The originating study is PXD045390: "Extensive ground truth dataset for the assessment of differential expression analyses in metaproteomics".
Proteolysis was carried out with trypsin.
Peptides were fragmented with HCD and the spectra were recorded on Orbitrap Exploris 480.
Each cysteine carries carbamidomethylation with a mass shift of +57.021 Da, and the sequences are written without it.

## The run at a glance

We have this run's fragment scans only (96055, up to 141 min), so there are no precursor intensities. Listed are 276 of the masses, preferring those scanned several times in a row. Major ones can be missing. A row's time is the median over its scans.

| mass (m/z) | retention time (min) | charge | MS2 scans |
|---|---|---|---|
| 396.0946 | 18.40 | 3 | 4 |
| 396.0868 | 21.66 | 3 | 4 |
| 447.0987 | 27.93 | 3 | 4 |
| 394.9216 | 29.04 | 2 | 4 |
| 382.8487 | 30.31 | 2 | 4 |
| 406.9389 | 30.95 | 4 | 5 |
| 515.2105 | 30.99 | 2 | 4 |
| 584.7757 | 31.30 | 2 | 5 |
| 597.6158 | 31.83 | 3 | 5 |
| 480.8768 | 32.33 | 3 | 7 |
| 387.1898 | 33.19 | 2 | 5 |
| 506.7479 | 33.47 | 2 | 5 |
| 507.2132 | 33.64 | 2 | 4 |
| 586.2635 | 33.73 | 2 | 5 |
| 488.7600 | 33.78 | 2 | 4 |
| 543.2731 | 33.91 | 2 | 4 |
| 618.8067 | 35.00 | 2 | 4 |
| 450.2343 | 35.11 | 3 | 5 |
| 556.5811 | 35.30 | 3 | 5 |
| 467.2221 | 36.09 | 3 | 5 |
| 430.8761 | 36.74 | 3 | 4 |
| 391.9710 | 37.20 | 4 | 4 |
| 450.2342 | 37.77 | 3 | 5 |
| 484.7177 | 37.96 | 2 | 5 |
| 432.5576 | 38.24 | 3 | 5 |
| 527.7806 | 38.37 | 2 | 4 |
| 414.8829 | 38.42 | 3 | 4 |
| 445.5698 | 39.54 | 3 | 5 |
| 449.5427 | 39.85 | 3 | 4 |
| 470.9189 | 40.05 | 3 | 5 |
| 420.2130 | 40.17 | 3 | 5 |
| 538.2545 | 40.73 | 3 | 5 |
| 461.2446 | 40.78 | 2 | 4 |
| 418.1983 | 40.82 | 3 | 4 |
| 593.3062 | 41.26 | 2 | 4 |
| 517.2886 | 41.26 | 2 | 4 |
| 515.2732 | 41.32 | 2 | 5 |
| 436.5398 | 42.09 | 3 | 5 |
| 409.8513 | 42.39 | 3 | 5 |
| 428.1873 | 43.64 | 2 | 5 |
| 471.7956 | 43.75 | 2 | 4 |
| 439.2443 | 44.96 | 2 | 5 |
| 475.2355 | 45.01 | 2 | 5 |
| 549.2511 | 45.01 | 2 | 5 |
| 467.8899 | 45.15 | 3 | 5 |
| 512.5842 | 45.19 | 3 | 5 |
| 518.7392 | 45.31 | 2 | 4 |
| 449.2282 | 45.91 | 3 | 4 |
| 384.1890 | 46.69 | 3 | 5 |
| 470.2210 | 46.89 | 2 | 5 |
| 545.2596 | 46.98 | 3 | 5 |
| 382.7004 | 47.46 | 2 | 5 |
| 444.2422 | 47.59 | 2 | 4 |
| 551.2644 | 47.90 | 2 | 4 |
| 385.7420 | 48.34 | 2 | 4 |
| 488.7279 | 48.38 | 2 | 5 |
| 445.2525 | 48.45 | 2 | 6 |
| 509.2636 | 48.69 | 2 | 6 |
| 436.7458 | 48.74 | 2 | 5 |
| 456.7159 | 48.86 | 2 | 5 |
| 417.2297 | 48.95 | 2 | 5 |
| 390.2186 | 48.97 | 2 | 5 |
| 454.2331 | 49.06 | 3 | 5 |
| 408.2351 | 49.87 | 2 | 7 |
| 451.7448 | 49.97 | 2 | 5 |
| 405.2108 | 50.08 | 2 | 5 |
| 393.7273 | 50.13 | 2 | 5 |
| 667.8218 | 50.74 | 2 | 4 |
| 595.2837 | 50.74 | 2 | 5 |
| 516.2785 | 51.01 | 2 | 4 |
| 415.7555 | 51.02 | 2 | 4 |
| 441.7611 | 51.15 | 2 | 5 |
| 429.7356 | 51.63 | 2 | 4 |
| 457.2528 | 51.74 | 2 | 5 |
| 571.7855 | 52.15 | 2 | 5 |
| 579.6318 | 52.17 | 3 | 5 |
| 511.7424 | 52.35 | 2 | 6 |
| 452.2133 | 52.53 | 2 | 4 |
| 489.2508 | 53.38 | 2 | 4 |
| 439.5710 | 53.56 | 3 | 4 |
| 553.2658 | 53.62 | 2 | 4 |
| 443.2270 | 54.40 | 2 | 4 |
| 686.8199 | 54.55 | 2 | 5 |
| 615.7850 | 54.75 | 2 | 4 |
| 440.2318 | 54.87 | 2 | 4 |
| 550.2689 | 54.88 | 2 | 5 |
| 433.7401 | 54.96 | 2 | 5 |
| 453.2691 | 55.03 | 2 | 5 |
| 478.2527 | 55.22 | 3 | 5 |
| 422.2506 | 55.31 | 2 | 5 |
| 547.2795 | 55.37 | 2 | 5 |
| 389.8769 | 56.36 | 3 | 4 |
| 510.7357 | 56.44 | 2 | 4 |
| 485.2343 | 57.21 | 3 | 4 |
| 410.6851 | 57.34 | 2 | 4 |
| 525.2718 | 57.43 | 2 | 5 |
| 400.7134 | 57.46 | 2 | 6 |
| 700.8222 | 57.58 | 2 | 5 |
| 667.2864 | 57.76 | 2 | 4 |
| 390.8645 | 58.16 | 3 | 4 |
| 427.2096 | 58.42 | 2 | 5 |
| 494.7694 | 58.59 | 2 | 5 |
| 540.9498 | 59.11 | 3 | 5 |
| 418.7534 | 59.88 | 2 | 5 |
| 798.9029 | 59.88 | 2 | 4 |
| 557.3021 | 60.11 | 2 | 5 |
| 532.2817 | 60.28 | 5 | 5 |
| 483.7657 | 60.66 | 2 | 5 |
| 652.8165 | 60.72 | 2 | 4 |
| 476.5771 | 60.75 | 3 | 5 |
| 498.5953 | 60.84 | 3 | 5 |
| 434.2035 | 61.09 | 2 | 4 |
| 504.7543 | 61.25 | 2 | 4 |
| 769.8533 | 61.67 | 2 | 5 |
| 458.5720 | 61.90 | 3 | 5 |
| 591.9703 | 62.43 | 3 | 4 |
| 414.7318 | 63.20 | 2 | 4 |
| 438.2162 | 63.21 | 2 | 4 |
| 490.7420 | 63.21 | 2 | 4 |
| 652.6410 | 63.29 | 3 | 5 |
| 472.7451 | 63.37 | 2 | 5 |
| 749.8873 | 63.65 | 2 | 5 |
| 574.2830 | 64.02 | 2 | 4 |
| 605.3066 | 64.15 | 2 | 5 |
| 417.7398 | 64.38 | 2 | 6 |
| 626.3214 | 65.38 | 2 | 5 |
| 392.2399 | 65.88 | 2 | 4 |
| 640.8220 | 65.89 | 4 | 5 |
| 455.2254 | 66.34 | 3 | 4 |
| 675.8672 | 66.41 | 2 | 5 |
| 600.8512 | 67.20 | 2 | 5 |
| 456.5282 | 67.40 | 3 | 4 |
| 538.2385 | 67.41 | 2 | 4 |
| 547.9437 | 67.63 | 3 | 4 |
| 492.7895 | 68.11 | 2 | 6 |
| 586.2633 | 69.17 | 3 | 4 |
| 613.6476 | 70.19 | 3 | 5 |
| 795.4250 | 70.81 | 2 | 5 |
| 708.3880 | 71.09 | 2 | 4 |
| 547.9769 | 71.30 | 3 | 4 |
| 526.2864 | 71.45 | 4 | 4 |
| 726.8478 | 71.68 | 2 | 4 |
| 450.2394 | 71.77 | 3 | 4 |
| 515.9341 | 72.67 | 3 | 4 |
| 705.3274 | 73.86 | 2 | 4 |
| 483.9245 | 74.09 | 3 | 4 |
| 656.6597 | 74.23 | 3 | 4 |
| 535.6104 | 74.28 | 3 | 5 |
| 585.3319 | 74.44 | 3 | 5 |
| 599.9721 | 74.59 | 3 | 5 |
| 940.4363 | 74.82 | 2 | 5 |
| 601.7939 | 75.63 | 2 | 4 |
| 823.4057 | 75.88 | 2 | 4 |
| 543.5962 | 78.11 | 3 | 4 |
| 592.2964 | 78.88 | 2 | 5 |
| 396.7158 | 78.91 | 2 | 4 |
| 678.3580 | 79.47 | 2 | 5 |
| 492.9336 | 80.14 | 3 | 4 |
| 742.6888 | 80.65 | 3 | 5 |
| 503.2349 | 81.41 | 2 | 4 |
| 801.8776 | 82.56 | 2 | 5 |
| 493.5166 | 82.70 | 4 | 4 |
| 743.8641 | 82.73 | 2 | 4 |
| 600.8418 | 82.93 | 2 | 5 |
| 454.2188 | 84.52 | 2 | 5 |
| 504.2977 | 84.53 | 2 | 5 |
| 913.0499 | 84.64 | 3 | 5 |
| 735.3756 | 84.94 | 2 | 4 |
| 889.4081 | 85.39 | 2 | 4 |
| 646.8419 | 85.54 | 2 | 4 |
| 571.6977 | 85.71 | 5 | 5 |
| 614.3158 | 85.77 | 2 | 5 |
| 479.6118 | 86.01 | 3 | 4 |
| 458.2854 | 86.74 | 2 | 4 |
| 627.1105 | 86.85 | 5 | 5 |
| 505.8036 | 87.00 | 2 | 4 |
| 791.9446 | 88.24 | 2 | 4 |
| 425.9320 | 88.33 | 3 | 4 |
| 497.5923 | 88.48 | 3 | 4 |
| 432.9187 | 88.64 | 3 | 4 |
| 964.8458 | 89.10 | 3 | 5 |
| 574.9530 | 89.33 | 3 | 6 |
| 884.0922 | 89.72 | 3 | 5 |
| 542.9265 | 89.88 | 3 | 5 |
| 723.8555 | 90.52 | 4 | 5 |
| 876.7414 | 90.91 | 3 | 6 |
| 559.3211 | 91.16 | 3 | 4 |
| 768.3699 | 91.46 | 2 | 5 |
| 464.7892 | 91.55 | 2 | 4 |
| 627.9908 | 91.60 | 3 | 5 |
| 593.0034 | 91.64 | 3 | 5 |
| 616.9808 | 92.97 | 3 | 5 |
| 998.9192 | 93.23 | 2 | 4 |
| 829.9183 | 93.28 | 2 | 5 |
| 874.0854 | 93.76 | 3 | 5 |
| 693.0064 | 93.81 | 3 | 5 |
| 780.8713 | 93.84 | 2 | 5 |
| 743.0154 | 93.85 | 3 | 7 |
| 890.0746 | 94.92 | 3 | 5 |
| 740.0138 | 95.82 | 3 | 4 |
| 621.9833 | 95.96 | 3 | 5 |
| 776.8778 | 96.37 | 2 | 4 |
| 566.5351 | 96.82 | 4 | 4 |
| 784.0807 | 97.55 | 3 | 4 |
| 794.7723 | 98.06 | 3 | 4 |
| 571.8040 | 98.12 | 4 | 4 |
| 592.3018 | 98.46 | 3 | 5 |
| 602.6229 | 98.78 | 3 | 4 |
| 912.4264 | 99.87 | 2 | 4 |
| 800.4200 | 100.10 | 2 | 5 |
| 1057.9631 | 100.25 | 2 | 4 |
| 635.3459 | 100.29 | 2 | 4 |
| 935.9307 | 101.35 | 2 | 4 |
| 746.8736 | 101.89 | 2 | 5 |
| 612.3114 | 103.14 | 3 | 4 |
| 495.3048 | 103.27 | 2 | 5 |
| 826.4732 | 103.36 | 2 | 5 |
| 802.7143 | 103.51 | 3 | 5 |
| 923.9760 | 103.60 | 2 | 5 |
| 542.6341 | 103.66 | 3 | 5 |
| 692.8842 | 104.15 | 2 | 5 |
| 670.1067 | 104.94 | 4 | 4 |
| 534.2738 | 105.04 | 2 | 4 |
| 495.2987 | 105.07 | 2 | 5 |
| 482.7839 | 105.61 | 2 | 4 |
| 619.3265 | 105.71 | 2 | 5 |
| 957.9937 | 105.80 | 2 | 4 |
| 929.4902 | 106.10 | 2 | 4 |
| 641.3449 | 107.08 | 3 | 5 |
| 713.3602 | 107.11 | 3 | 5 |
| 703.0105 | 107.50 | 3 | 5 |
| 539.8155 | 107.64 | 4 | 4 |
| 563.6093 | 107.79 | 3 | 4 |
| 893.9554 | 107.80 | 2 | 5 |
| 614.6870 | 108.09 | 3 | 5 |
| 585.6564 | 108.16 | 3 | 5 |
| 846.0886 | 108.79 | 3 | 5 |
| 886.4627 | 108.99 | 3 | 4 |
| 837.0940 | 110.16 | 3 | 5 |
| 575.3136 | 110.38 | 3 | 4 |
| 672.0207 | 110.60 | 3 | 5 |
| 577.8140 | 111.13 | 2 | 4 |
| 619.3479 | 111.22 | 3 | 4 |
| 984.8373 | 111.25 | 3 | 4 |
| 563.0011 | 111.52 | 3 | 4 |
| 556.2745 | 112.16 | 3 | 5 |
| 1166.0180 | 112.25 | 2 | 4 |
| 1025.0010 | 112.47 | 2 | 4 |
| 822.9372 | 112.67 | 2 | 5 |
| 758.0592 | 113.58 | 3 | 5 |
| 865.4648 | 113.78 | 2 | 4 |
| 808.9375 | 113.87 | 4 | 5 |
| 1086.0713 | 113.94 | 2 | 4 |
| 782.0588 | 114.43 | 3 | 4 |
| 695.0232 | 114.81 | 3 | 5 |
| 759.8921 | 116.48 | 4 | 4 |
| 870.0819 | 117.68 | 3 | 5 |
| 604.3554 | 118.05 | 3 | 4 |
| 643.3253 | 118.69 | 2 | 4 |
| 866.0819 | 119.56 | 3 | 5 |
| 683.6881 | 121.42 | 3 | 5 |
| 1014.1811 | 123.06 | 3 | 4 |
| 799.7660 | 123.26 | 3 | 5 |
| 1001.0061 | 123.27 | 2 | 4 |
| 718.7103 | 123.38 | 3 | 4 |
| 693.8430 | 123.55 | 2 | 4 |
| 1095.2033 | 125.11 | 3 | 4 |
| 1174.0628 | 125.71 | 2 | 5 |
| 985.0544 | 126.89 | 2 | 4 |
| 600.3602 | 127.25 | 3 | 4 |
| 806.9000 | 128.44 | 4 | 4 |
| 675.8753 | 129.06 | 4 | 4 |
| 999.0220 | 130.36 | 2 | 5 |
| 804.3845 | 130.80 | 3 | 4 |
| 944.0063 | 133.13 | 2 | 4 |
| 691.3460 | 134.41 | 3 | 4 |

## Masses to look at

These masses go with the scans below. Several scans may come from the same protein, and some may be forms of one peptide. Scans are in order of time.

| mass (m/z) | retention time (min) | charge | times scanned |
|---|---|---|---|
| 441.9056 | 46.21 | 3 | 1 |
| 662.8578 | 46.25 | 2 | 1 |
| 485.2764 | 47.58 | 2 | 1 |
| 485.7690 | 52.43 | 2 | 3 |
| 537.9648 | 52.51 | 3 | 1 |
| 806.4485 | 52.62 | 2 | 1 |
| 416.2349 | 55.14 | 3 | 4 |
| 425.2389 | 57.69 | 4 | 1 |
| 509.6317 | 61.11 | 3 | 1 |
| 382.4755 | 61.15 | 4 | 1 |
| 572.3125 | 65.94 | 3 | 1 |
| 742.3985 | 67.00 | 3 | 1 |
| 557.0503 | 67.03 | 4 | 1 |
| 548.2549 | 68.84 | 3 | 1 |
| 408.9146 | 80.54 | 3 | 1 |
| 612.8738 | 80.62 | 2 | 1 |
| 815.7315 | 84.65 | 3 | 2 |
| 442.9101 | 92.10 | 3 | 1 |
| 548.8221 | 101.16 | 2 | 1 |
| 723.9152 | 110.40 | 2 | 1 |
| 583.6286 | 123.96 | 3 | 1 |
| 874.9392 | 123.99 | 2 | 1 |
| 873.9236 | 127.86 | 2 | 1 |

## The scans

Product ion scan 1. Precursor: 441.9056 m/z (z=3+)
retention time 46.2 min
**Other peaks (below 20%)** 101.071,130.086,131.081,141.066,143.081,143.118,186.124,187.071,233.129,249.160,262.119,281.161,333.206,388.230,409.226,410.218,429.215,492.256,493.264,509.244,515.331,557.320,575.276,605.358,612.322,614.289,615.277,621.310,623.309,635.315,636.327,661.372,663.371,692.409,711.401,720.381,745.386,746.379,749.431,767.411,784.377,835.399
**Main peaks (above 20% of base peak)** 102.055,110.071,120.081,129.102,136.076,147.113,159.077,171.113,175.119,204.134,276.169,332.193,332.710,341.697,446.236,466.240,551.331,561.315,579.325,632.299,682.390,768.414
Top hit: GTIHGIIGENGAGK
Confidence: 0.99
From: ATP-binding component of ABC transporter (RL0197, Q1MMW6, Rhizobium johnstonii)
Matched peaks: 632.299 y7 | 579.325 b6 | 129.102 y1-H2O | 446.236 y5 | 110.071 immonium H | 102.055 immonium E | 466.240 b5 | 332.193 y4 | 204.134 y2 | 551.331 a6 | 171.113 GI internal | 159.077 b2 | 561.315 b6-H2O | 147.113 y1 | 745.386 y8 | 615.277 y7-NH3 | 187.071 GE internal | 143.118 GI-CO internal | 614.289 y7-H2O | 575.276 y6 | 749.431 b8 | 131.081 a2 | 130.086 y1-NH3 | 692.409 b7 | 186.124 y2-H2O | 281.161 b6-H2O(2+) | 141.066 b2-H2O

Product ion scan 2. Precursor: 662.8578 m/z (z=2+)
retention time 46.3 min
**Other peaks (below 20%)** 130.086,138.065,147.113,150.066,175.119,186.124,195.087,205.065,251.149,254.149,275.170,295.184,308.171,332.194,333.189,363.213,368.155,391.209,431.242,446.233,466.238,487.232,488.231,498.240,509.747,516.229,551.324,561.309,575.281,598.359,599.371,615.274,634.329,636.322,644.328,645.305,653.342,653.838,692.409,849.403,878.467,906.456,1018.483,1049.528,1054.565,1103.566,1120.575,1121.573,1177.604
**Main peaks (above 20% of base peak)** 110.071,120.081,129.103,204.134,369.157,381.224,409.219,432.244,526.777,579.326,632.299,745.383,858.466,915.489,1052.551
Top hit: GTIHGIIGENGAGK with an M+1 precursor
Confidence: 0.99
From: ATP-binding component of ABC transporter (RL0197, Q1MMW6, Rhizobium johnstonii)
Matched peaks: 915.489 y10 | 110.071 immonium H | 526.777 y11(2+) | 745.383 y8 | 409.219 b4 | 204.134 y2 | 632.299 y7 | 129.103 y1-H2O | 579.326 b6 | 381.224 a4 | 1052.551 y11 | 858.466 y9 | 147.113 y1 | 332.194 y4 | 466.238 b5 | 446.233 y5 | 653.838 precursor-NH3(2+) | 186.124 y2-H2O | 653.342 precursor-H2O(2+) | 195.087 HG internal | 692.409 b7 | 878.467 b9 | 1121.573 b12+i | 1049.528 b11 | 275.170 y3 | 130.086 y1-NH3 | 254.149 b3-H2O | 308.171 IHG internal | 1120.575 b12 | 1177.604 b13 | 561.309 b6-H2O | 575.281 y6 | 251.149 IH internal | 615.274 y7-NH3 | 391.209 b4-H2O

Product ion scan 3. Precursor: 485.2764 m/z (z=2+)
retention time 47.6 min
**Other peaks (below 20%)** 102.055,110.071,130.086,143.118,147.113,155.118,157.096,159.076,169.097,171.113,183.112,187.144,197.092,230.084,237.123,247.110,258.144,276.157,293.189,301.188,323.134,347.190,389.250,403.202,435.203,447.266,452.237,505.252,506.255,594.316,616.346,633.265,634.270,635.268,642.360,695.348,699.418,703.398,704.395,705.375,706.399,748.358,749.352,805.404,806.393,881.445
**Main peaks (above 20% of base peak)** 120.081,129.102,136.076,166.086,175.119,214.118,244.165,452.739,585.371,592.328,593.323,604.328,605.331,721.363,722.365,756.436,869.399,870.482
Top hit: VNGNPVTIR
Confidence: 0.99
From: ATP-binding component of ABC transporter (RL0197, Q1MMW6, Rhizobium johnstonii)
Matched peaks: 585.371 y5 | 756.436 y7 | 175.119 y1 | 870.482 y8 | 214.118 b2 | 293.189 y5(2+) | 389.250 y3 | 699.418 y6 | 197.092 b2-NH3

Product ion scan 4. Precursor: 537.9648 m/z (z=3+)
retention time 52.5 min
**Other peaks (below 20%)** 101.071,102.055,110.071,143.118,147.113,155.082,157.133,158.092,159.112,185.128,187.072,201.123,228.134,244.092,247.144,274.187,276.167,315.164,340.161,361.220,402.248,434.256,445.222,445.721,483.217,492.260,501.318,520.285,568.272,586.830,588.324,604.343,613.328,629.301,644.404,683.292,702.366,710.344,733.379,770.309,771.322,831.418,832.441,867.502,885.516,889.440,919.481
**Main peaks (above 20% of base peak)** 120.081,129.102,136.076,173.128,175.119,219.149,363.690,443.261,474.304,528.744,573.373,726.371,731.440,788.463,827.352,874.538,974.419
Top hit: VQKGEANPGSAVLSVR
Confidence: 0.99
From: ATP-binding component of ABC transporter (RL0197, Q1MMW6, Rhizobium johnstonii)
Matched peaks: 474.304 y4 | 175.119 y1 | 731.440 y7 | 573.373 y5 | 788.463 y8 | 443.261 y9(2+) | 361.220 y3 | 885.516 y9 | 315.164 KGE internal | 644.404 y6 | 228.134 b2 | 101.071 immonium Q | 102.055 immonium E | 274.187 y2 | 434.256 y9-H2O(2+) | 710.344 b7-NH3 | 867.502 y9-H2O | 158.092 y1-NH3 | 340.161 ANPG internal | 613.328 b6

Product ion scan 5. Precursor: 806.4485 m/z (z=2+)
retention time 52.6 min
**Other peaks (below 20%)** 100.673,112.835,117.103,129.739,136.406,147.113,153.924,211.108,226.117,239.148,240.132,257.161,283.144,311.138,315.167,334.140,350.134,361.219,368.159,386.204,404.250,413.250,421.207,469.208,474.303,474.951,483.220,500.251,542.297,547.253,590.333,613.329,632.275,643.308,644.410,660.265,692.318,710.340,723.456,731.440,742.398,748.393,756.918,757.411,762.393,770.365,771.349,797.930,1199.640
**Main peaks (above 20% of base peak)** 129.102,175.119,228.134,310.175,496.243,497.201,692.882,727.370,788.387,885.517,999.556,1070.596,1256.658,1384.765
Same neutral mass as scan 4, at another charge and at about the same time. Recurring here: that scan's b2, b6, y1, y3, y4, y6, y7 and y9.
Top hit: VQKGEANPGSAVLSVR
Confidence: 0.99
From: ATP-binding component of ABC transporter (RL0197, Q1MMW6, Rhizobium johnstonii)
Matched peaks: 885.517 y9 | 1256.658 y13 | 228.134 b2 | 692.882 y14(2+) | 1070.596 y11 | 999.556 y10 | 1384.765 y14 | 727.370 b7 | 175.119 y1 | 542.297 b5 | 1199.640 y12 | 613.329 b6 | 710.340 b7-NH3 | 211.108 b2-NH3 | 474.303 y4 | 748.393 y15-NH3(2+) | 361.219 y3 | 644.410 y6 | 797.930 precursor-NH3(2+) | 731.440 y7 | 257.161 y2-NH3 | 413.250 b4 | 386.204 KGEA internal | 756.918 y15(2+) | 315.167 KGE internal

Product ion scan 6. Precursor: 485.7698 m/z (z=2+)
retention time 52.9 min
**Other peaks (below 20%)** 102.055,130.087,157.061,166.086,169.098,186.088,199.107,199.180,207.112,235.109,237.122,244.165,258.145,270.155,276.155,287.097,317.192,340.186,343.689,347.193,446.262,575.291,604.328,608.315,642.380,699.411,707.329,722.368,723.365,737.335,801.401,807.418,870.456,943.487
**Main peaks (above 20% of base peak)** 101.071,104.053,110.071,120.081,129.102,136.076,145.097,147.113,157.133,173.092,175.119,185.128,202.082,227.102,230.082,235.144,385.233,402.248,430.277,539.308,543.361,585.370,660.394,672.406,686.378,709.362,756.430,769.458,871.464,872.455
Top hit: SNPELIAAR
Confidence: 0.90
From: UDP-N-acetylmuramate--L-alanine ligase (murC, Q1ME34, Rhizobium johnstonii)
Matched peaks: 769.458 y7 | 385.233 y7(2+) | 175.119 y1 | 543.361 y5 | 672.406 y6 | 202.082 b2 | 430.277 y4 | 102.055 immonium E | 317.192 y3

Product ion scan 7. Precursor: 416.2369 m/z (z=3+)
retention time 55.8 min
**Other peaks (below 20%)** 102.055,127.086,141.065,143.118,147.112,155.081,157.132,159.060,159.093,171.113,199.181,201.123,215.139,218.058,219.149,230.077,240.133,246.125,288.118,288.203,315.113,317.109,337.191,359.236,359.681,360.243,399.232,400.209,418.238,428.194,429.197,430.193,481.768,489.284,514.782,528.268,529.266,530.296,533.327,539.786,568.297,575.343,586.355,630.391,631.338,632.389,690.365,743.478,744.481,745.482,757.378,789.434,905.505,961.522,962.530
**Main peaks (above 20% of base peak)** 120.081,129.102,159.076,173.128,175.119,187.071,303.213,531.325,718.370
Top hit: no peptide assigned

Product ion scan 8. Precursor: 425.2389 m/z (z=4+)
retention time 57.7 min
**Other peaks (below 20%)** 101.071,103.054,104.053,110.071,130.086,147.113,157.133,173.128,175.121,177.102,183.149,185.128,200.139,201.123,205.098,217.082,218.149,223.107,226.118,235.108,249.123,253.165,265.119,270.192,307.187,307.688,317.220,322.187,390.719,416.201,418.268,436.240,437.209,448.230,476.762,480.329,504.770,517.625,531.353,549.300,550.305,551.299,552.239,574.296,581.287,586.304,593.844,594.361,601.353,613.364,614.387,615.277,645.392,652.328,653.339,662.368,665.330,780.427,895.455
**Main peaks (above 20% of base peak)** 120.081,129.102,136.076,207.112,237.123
Top hit: FGAVHANKDINLTVAK
Confidence: 0.99
From: ATP-binding component of ABC transporter (RL0197, Q1MMW6, Rhizobium johnstonii)
Matched peaks: 120.081 immonium F | 129.102 y1-H2O | 147.113 y1 | 130.086 y1-NH3 | 218.149 y2 | 110.071 immonium H | 201.123 y2-NH3 | 418.268 y4 | 645.392 y6 | 662.368 y12(2+) | 531.353 y5 | 517.625 y15(3+) | 200.139 y2-H2O | 205.098 b2 | 593.844 y11(2+) | 317.220 y3 | 177.102 a2

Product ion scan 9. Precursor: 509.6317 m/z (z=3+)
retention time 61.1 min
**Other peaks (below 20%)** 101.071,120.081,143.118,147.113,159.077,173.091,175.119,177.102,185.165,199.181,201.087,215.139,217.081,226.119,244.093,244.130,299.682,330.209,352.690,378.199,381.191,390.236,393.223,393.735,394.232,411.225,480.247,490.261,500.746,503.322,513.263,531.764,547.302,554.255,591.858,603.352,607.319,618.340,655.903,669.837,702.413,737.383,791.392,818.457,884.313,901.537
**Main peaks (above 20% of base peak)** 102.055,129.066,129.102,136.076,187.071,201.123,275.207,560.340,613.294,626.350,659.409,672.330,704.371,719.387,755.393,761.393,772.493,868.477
Top hit: TDKPAIELVGIDKK
Confidence: 0.99
From: ATP-binding component of ABC transporter (RL0197, Q1MMW6, Rhizobium johnstonii)
Matched peaks: 560.340 y5 | 129.102 y1-H2O | 755.393 b7 | 659.409 y6 | 102.055 immonium E | 868.477 b8 | 275.207 y2 | 626.350 b6 | 772.493 y7 | 147.113 y1 | 591.858 y11(2+) | 378.199 b7(2+) | 513.263 b5 | 330.209 y6(2+) | 901.537 y8 | 411.225 PAIE internal | 390.236 y3 | 737.383 b7-H2O | 217.081 b2 | 173.091 b3(2+) | 503.322 y4 | 655.903 y12(2+)
Another precursor seems to contribute: AGEGPVDAFR [z=2] - 129.066 b2 | 175.119 y1 | 393.223 y3 | 607.319 y5 | 704.371 y6 | 761.393 y7

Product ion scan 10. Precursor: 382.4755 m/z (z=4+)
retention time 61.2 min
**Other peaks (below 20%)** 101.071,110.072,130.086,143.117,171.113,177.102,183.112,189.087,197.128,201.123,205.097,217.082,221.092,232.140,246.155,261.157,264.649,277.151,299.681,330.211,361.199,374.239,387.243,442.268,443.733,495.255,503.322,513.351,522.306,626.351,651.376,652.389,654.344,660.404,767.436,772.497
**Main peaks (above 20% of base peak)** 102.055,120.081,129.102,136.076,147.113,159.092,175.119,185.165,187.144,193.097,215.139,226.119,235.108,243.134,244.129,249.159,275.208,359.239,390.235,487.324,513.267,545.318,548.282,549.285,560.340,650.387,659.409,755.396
Same neutral mass as scan 9, in a different charge state and at about the same time. Recurring here: scan 9's y1, y2, y3, y4, y5, y6, y6(2+) and y7.
Top hit: TDKPAIELVGIDKK
Confidence: 0.99
From: ATP-binding component of ABC transporter (RL0197, Q1MMW6, Rhizobium johnstonii)
Matched peaks: 560.340 y5 | 129.102 y1-H2O | 659.409 y6 | 275.208 y2 | 102.055 immonium E | 513.267 b5 | 147.113 y1 | 390.235 y3 | 755.396 b7 | 217.082 b2 | 330.211 y6(2+) | 503.322 y4 | 626.351 b6 | 442.268 y8-H2O(2+) | 495.255 b5-H2O | 130.086 y1-NH3 | 189.087 a2 | 772.497 y7

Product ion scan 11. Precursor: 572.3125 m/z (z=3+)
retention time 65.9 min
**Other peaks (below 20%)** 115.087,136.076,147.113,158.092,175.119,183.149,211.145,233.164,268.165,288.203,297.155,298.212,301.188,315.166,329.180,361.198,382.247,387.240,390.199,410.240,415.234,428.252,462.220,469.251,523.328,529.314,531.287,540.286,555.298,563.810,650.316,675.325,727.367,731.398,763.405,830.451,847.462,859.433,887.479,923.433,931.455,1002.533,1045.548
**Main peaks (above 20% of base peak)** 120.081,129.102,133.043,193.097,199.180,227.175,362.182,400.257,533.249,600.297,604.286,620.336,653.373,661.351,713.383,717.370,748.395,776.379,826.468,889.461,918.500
Top hit: KPTSGEILLDGQTIDK
Confidence: 0.90
From: ATP-binding component of ABC transporter (RL0197, Q1MMW6, Rhizobium johnstonii)
Matched peaks: 713.383 b7 | 776.379 y7 | 826.468 b8 | 889.461 y8 | 620.336 b12(2+) | 129.102 y1-H2O | 600.297 b6 | 661.351 y6 | 147.113 y1
Another precursor seems to contribute: VGTGIIAGGPM(+15.99)R [z=2] - 175.119 y1 | 315.166 b4 | 428.252 b5 | 533.249 y5 | 604.286 y6 | 717.370 y7 | 830.451 y8 | 887.479 y9 | 1045.548 y11

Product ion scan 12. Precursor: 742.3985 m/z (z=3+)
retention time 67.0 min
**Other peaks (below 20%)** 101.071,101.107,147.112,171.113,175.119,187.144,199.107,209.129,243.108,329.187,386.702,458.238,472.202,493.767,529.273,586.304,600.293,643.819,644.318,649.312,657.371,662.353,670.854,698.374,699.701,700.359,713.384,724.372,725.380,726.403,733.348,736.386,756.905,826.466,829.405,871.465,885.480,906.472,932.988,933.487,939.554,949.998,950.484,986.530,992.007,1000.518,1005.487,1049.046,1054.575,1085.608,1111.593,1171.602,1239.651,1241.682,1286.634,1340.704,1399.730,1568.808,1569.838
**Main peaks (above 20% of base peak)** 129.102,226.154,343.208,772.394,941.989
Compared with scan 11, this peptide measures about 510.26 Da heavier. Recurring here: that scan's b6, b7 and b8. Shifted by that mass: scan 11's y1 to 657.371 (y6 here), y6 to 1171.602 (y11 here), y7 to 1286.634 (y12 here), y8 to 1399.730 (y13 here).
Top hit: KPTSGEILLDGQTIDKADPAR
Confidence: 0.99
From: ATP-binding component of ABC transporter (RL0197, Q1MMW6, Rhizobium johnstonii)
Matched peaks: 343.208 y3 | 941.989 b18(2+) | 772.394 y7 | 226.154 b2 | 586.304 y11(2+) | 175.119 y1 | 1049.046 y20(2+) | 986.530 y9 | 713.384 b7 | 885.480 y8 | 1054.575 b10 | 529.273 y5 | 826.466 b8 | 657.371 y6 | 700.359 y13(2+) | 329.187 y6(2+) | 1000.518 y19(2+) | 736.386 precursor-H2O(3+) | 1286.634 y12 | 949.998 y18(2+) | 939.554 b9 | 600.293 b6 | 101.107 a1 | 933.487 b18-NH3(2+) | 458.238 y4 | 1171.602 y11 | 101.071 immonium Q | 493.767 y9(2+) | 1568.808 b15 | 644.318 y12(2+)+i | 756.905 y14(2+) | 699.701 y20(3+) | 1239.651 b12 | 932.988 b18-H2O(2+) | 1111.593 b11 | 209.129 b2-NH3 | 643.819 y12(2+) | 1399.730 y13 | 992.007 y19-NH3(2+) | 199.107 b4-NH3(2+) | 386.702 y7(2+) | 670.854 b13(2+) | 1340.704 b13 | 906.472 y17(2+) | 662.353 b13-NH3(2+) | 472.202 PTSGE internal

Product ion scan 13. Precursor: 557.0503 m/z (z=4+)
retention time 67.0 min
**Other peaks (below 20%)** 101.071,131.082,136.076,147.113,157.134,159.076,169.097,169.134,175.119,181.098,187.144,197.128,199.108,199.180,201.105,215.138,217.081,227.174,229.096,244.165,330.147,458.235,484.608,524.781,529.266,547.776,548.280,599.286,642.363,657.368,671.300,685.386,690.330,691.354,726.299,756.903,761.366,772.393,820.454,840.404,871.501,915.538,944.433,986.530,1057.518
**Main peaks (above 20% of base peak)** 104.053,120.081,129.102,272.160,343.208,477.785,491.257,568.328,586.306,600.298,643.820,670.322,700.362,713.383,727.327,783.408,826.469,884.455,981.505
Same neutral mass as scan 12, in a different charge state and at about the same time. The peaks in common include that scan's y4, y6, y7, y9, y11(2+), y12(2+), y13(2+) and y14(2+).
Top hit: KPTSGEILLDGQTIDKADPAR
Confidence: 0.99
From: ATP-binding component of ABC transporter (RL0197, Q1MMW6, Rhizobium johnstonii)
Matched peaks: 713.383 b7 | 643.820 y12(2+) | 343.208 y3 | 700.362 y13(2+) | 600.298 b6 | 826.469 b8 | 981.505 b19-H2O(2+) | 586.306 y11(2+) | 756.903 y14(2+) | 199.180 IL-CO internal | 772.393 y7 | 175.119 y1 | 169.097 PA internal | 187.144 TI-CO internal | 197.128 TI-H2O internal | 657.368 y6 | 199.108 b4-NH3(2+) | 685.386 a7 | 691.354 y13-H2O(2+) | 986.530 y9 | 227.174 IL internal | 215.138 TI internal | 101.071 immonium Q | 458.235 y4
Another precursor seems to contribute: MPTLAAM(+15.99)AYK [z=2] - 147.113 y1 | 330.147 b3 | 599.286 y5 | 670.322 y6 | 783.408 y7 | 884.455 y8

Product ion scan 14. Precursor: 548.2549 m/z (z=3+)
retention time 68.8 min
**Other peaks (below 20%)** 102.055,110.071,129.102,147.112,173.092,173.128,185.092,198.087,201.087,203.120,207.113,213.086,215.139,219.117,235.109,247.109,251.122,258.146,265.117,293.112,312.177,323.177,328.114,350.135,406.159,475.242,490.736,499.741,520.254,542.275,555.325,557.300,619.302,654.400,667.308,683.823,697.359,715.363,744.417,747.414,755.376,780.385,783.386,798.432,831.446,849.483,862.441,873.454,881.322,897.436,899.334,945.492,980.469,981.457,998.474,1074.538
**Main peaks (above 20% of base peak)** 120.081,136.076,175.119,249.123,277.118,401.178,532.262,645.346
Top hit: FEEYENSVLGYHR
Confidence: 0.99
From: ATP-binding component of ABC transporter (RL0197, Q1MMW6, Rhizobium johnstonii)
Matched peaks: 120.081 immonium F | 645.346 y5 | 532.262 y4 | 249.123 a2 | 136.076 immonium Y | 175.119 y1 | 277.118 b2 | 102.055 immonium E | 831.446 y7 | 744.417 y6 | 945.492 y8 | 265.117 EY-CO internal | 312.177 y2 | 293.112 EY internal | 323.177 y5(2+) | 475.242 y3 | 110.071 immonium H | 1074.538 y9 | 406.159 b3 | 619.302 y10(2+) | 683.823 y11(2+) | 899.334 b7 | 881.322 b7-H2O

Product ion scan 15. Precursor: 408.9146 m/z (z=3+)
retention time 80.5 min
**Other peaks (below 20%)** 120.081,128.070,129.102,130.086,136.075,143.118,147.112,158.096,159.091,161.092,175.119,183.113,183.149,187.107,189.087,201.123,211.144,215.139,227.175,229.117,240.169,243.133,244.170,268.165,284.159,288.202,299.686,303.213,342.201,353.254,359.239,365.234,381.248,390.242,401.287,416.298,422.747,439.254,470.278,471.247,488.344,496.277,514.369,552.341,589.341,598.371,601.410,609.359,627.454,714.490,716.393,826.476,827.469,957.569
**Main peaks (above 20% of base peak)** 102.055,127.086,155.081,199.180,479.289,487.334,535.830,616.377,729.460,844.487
Top hit: GPLLDLEAIRK
Confidence: 0.99
From: ATP-binding component of ABC transporter (RL0197, Q1MMW6, Rhizobium johnstonii)
Matched peaks: 127.086 a2 | 155.081 b2 | 844.487 y7 | 487.334 y4 | 616.377 y5 | 199.180 LL-CO internal | 479.289 y8(2+) | 535.830 y9(2+) | 102.055 immonium E | 729.460 y6 | 342.201 LLD internal | 201.123 LD-CO internal | 227.175 LL internal | 416.298 y3 | 422.747 y7(2+) | 229.117 LD internal | 268.165 b3 | 439.254 PLLD internal | 365.234 y6(2+) | 183.149 PL-CO internal | 303.213 y2 | 957.569 y8 | 244.170 y4(2+) | 496.277 b5 | 147.112 y1 | 240.169 a3 | 211.144 PL internal | 598.371 y5-H2O | 299.686 y5-H2O(2+) | 552.341 PLLDL internal | 129.102 y1-H2O | 826.476 y7-H2O | 215.139 LE-CO internal | 130.086 y1-NH3 | 243.133 LE internal | 609.359 b6 | 353.254 a4 | 471.247 LDLE internal | 381.248 b4

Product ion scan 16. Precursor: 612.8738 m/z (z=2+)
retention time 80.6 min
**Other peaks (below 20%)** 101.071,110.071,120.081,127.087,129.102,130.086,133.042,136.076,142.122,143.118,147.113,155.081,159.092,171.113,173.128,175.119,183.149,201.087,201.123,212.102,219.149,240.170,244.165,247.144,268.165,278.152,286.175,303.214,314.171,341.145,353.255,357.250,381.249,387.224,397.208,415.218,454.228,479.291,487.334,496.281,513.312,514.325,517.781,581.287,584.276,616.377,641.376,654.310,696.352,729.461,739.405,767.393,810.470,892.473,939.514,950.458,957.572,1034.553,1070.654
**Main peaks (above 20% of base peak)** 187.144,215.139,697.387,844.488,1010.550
The same neutral mass as scan 15, in a different charge state and at about the same time. Shared peaks include that scan's y1, y2, y4, y5, y6, y7, y8 and y8(2+).
Top hit: GPLLDLEAIRK
Confidence: 0.90
From: ATP-binding component of ABC transporter (RL0197, Q1MMW6, Rhizobium johnstonii)
Matched peaks: 844.488 y7 | 155.081 b2 | 957.572 y8 | 268.165 b3 | 129.102 y1-H2O | 729.461 y6 | 127.087 a2 | 616.377 y5 | 1070.654 y9 | 314.171 LEA internal | 147.113 y1 | 353.255 a4 | 240.170 a3 | 487.334 y4 | 381.249 b4 | 479.291 y8(2+) | 496.281 b5 | 303.214 y2 | 130.086 y1-NH3
Another precursor seems to contribute: TIAEIPNELPK [z=2] - 215.139 b2 | 244.165 y2 | 286.175 b3 | 357.250 y3 | 415.218 b4 | 697.387 y6 | 810.470 y7 | 939.514 y8 | 1010.550 y9

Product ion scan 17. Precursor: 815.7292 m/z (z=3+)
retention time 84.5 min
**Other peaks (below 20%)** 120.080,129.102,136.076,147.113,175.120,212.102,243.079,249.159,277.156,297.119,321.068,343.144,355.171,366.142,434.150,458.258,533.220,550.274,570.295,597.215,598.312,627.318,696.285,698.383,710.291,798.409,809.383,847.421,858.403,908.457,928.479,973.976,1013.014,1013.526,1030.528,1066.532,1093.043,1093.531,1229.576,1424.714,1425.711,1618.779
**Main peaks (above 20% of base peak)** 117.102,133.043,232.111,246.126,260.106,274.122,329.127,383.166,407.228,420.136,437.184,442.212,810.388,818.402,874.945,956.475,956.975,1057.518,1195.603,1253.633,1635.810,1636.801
Top hit: no peptide assigned

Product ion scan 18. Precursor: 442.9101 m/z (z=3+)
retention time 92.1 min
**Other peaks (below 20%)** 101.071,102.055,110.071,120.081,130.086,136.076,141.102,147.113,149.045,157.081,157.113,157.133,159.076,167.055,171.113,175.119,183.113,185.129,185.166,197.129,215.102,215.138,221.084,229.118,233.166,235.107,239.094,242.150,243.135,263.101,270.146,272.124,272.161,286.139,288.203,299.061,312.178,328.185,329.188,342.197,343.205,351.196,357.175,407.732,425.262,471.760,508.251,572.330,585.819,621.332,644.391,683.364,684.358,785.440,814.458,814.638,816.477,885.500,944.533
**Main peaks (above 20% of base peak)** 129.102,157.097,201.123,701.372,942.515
Top hit: GVDIGAIEFIHR
Confidence: 0.99
From: ATP-binding component of ABC transporter (RL0197, Q1MMW6, Rhizobium johnstonii)
Matched peaks: 129.102 a2 | 201.123 DI-CO internal | 942.515 y8 | 701.372 y5 | 157.097 b2 | 572.330 y4 | 814.458 y6 | 286.139 DIG internal | 229.118 DI internal | 175.119 y1 | 272.124 b3 | 357.175 DIGA internal | 312.178 y2 | 120.081 immonium F | 471.760 y8(2+) | 425.262 y3 | 242.150 IGA internal | 157.133 AI-CO internal | 885.500 y7 | 110.071 immonium H | 171.113 IG internal | 102.055 immonium E | 243.135 IE internal | 407.732 y6(2+) | 683.364 y5-H2O | 185.129 AI internal | 585.819 y10(2+) | 215.102 VD internal | 328.185 VDI internal | 215.138 IE-CO internal

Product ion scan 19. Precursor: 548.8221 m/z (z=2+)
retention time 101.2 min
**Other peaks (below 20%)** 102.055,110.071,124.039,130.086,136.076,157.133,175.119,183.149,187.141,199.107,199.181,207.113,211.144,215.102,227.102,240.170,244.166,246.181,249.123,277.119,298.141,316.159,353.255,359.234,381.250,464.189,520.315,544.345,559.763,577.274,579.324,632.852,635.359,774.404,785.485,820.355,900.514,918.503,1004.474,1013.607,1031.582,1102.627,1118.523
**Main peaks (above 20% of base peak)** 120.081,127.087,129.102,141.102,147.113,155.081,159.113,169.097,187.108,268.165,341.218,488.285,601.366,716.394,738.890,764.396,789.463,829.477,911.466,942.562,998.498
Against scan 15, this peptide measures about 128.09 Da lighter. Recurring here: that scan's b2, b3 and b4. Shifted by that mass: that scan's y2 to 175.119 (y1 here), y5 to 488.285 (y4 here), y6 to 601.366 (y5 here), y7 to 716.394 (y6 here), y8 to 829.477 (y7 here).
Top hit: GPLLDLEAIR
Confidence: 0.99
From: ATP-binding component of ABC transporter (RL0197, Q1MMW6, Rhizobium johnstonii)
Matched peaks: 716.394 y6 | 829.477 y7 | 155.081 b2 | 268.165 b3 | 127.087 a2 | 942.562 y8 | 601.366 y5 | 488.285 y4 | 175.119 y1 | 240.170 a3 | 353.255 a4 | 102.055 immonium E | 381.250 b4 | 520.315 y9(2+)
Another precursor seems to contribute: VSFEFFPPK [z=2] - 147.113 y1 | 187.108 b2 | 244.166 y2 | 341.218 y3 | 635.359 y5 | 764.396 y6 | 911.466 y7 | 998.498 y8

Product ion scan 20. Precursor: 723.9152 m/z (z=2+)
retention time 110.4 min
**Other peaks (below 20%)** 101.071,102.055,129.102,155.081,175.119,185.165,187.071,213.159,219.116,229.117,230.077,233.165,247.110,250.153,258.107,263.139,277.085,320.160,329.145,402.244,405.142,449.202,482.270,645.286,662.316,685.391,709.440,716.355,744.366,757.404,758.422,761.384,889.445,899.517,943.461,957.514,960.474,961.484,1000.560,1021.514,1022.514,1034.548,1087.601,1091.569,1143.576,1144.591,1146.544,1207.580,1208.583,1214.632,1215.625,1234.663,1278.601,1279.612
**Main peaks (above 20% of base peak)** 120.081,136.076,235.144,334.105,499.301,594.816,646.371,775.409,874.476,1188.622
Top hit: VLFSTTIADAIAPK
Confidence: 0.90
From: Rrf2 family transcriptional regulator (RL1263, Q1MJV1, Rhizobium johnstonii)
Matched peaks: 120.081 immonium F | 185.165 a2 | 213.159 b2 | 1234.663 y12 | 1087.601 y11 | 129.102 y1-H2O | 685.391 y7 | 899.517 y9 | 1000.560 y10
Another precursor seems to contribute: VYGLDNVQAGEM(+15.99)VEFPGGIR [z=3] - 175.119 y1 | 263.139 b2 | 320.160 b3 | 402.244 y4 | 499.301 y5 | 662.316 b6 | 761.384 b7 | 775.409 y7 | 874.476 y8 | 889.445 b8 | 960.474 b9 | 1021.514 y9 | 1146.544 b11 | 1207.580 y11

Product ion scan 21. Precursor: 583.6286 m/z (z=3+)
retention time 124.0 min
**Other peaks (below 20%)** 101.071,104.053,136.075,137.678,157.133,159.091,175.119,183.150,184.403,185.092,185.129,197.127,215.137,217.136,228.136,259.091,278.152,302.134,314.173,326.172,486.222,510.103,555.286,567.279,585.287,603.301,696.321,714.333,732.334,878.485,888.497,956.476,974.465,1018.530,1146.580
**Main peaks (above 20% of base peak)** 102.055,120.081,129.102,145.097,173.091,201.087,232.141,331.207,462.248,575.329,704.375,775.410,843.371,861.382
Top hit: TAETTVEELAELMVGR
Confidence: 0.99
From: ATP-binding component of ABC transporter (RL0197, Q1MMW6, Rhizobium johnstonii)
Matched peaks: 462.248 y4 | 775.410 y7 | 704.375 y6 | 575.329 y5 | 102.055 immonium E | 331.207 y3 | 861.382 b8 | 173.091 b2 | 145.097 a2 | 232.141 y2 | 843.371 b8-H2O | 201.087 AE internal | 104.053 immonium M | 175.119 y1 | 259.091 EE internal | 585.287 b6-H2O | 888.497 y8 | 1146.580 y10 | 486.222 b5-H2O | 974.465 b9 | 157.133 LA-CO internal | 714.333 b7-H2O | 185.129 LA internal | 314.173 ELA internal | 732.334 b7 | 603.301 b6 | 302.134 b3

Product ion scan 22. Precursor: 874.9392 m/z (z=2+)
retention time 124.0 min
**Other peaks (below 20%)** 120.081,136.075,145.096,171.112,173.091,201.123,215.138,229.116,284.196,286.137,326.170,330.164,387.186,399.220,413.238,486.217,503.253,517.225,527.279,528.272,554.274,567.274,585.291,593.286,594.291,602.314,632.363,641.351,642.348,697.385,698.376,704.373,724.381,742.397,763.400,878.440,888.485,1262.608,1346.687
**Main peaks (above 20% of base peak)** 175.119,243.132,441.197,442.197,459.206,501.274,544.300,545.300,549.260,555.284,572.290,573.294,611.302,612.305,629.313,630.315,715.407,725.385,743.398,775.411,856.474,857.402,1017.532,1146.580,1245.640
Same neutral mass as scan 21, in a different charge state and at about the same time. The peaks in common include that scan's b2, y1, y6, y7, y8 and y10.
Top hit: TAETTVEELAELMVGR
Confidence: 0.99
From: ATP-binding component of ABC transporter (RL0197, Q1MMW6, Rhizobium johnstonii)
Matched peaks: 1146.580 y10 | 175.119 y1 | 775.411 y7 | 1017.532 y9 | 1245.640 y11 | 173.091 b2 | 1346.687 y12 | 486.217 b5-H2O | 888.485 y8 | 724.381 y13(2+) | 585.291 b6-H2O | 704.373 y6 | 145.096 a2

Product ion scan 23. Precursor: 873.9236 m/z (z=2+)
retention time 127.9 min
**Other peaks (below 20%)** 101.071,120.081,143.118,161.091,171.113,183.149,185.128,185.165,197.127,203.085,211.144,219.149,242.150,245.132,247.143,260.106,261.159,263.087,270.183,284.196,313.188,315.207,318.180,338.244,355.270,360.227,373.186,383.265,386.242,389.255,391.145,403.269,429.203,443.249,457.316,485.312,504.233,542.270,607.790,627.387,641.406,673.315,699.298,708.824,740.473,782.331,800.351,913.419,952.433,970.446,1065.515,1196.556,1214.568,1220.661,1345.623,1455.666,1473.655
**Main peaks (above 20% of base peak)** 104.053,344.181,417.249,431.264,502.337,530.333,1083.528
Top hit: TPDAGEQTLGLMMAGIAA
Confidence: 0.98
From: ATP-binding component of ABC transporter (RL0197, Q1MMW6, Rhizobium johnstonii)
Matched peaks: 104.053 immonium M | 1083.528 b11 | 1214.568 b12 | 970.446 b10 | 1473.655 b15 | 161.091 y2 | 1065.515 b11-H2O | 913.419 b9 | 1455.666 b15-H2O | 1196.556 b12-H2O | 699.298 b7 | 952.433 b10-H2O | 313.188 y4-H2O | 171.113 a2 | 800.351 b8 | 782.331 b8-H2O | 1345.623 b13 | 101.071 immonium Q

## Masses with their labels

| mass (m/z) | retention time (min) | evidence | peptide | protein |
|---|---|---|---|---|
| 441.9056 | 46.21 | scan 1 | GTIHGIIGENGAGK | ATP-binding component of ABC transporter (Q1MMW6) |
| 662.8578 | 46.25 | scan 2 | GTIHGIIGENGAGK with an M+1 precursor | ATP-binding component of ABC transporter (Q1MMW6) |
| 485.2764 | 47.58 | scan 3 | VNGNPVTIR | ATP-binding component of ABC transporter (Q1MMW6) |
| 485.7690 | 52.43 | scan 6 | SNPELIAAR | murC |
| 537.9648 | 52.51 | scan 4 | VQKGEANPGSAVLSVR | ATP-binding component of ABC transporter (Q1MMW6) |
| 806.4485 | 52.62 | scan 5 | VQKGEANPGSAVLSVR | ATP-binding component of ABC transporter (Q1MMW6) |
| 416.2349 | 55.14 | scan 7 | not assigned | - |
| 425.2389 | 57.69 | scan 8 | FGAVHANKDINLTVAK | ATP-binding component of ABC transporter (Q1MMW6) |
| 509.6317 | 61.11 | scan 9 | TDKPAIELVGIDKK | ATP-binding component of ABC transporter (Q1MMW6) |
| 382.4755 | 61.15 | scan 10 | TDKPAIELVGIDKK | ATP-binding component of ABC transporter (Q1MMW6) |
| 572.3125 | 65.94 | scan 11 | KPTSGEILLDGQTIDK | ATP-binding component of ABC transporter (Q1MMW6) |
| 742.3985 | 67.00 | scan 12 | KPTSGEILLDGQTIDKADPAR | ATP-binding component of ABC transporter (Q1MMW6) |
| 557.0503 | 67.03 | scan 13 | KPTSGEILLDGQTIDKADPAR | ATP-binding component of ABC transporter (Q1MMW6) |
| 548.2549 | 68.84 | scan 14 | FEEYENSVLGYHR | ATP-binding component of ABC transporter (Q1MMW6) |
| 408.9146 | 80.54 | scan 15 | GPLLDLEAIRK | ATP-binding component of ABC transporter (Q1MMW6) |
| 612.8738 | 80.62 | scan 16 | GPLLDLEAIRK | ATP-binding component of ABC transporter (Q1MMW6) |
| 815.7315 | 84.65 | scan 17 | not assigned | - |
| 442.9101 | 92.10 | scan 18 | GVDIGAIEFIHR | ATP-binding component of ABC transporter (Q1MMW6) |
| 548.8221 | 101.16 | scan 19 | GPLLDLEAIR | ATP-binding component of ABC transporter (Q1MMW6) |
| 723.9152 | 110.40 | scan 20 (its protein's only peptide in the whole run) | VLFSTTIADAIAPK | Rrf2 family transcriptional regulator (Q1MJV1) (rests on one peptide) |
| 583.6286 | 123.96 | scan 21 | TAETTVEELAELMVGR | ATP-binding component of ABC transporter (Q1MMW6) |
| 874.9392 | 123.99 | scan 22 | TAETTVEELAELMVGR | ATP-binding component of ABC transporter (Q1MMW6) |
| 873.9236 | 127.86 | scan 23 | TPDAGEQTLGLMMAGIAA | ATP-binding component of ABC transporter (Q1MMW6) |

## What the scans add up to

- Scans 1, 2, 3, 4, 5, 8, 9, 10, 11, 12, 13, 14, 15, 16, 18, 19, 21, 22 and 23: 13 peptides of ATP-binding component of ABC transporter (RL0197, Q1MMW6, Rhizobium johnstonii). These scans cover residues 6-49, 69-77, 230-245, 251-266, 314-334, 356-368, 375-385, 437-448 and 490-507 of its 507 residues.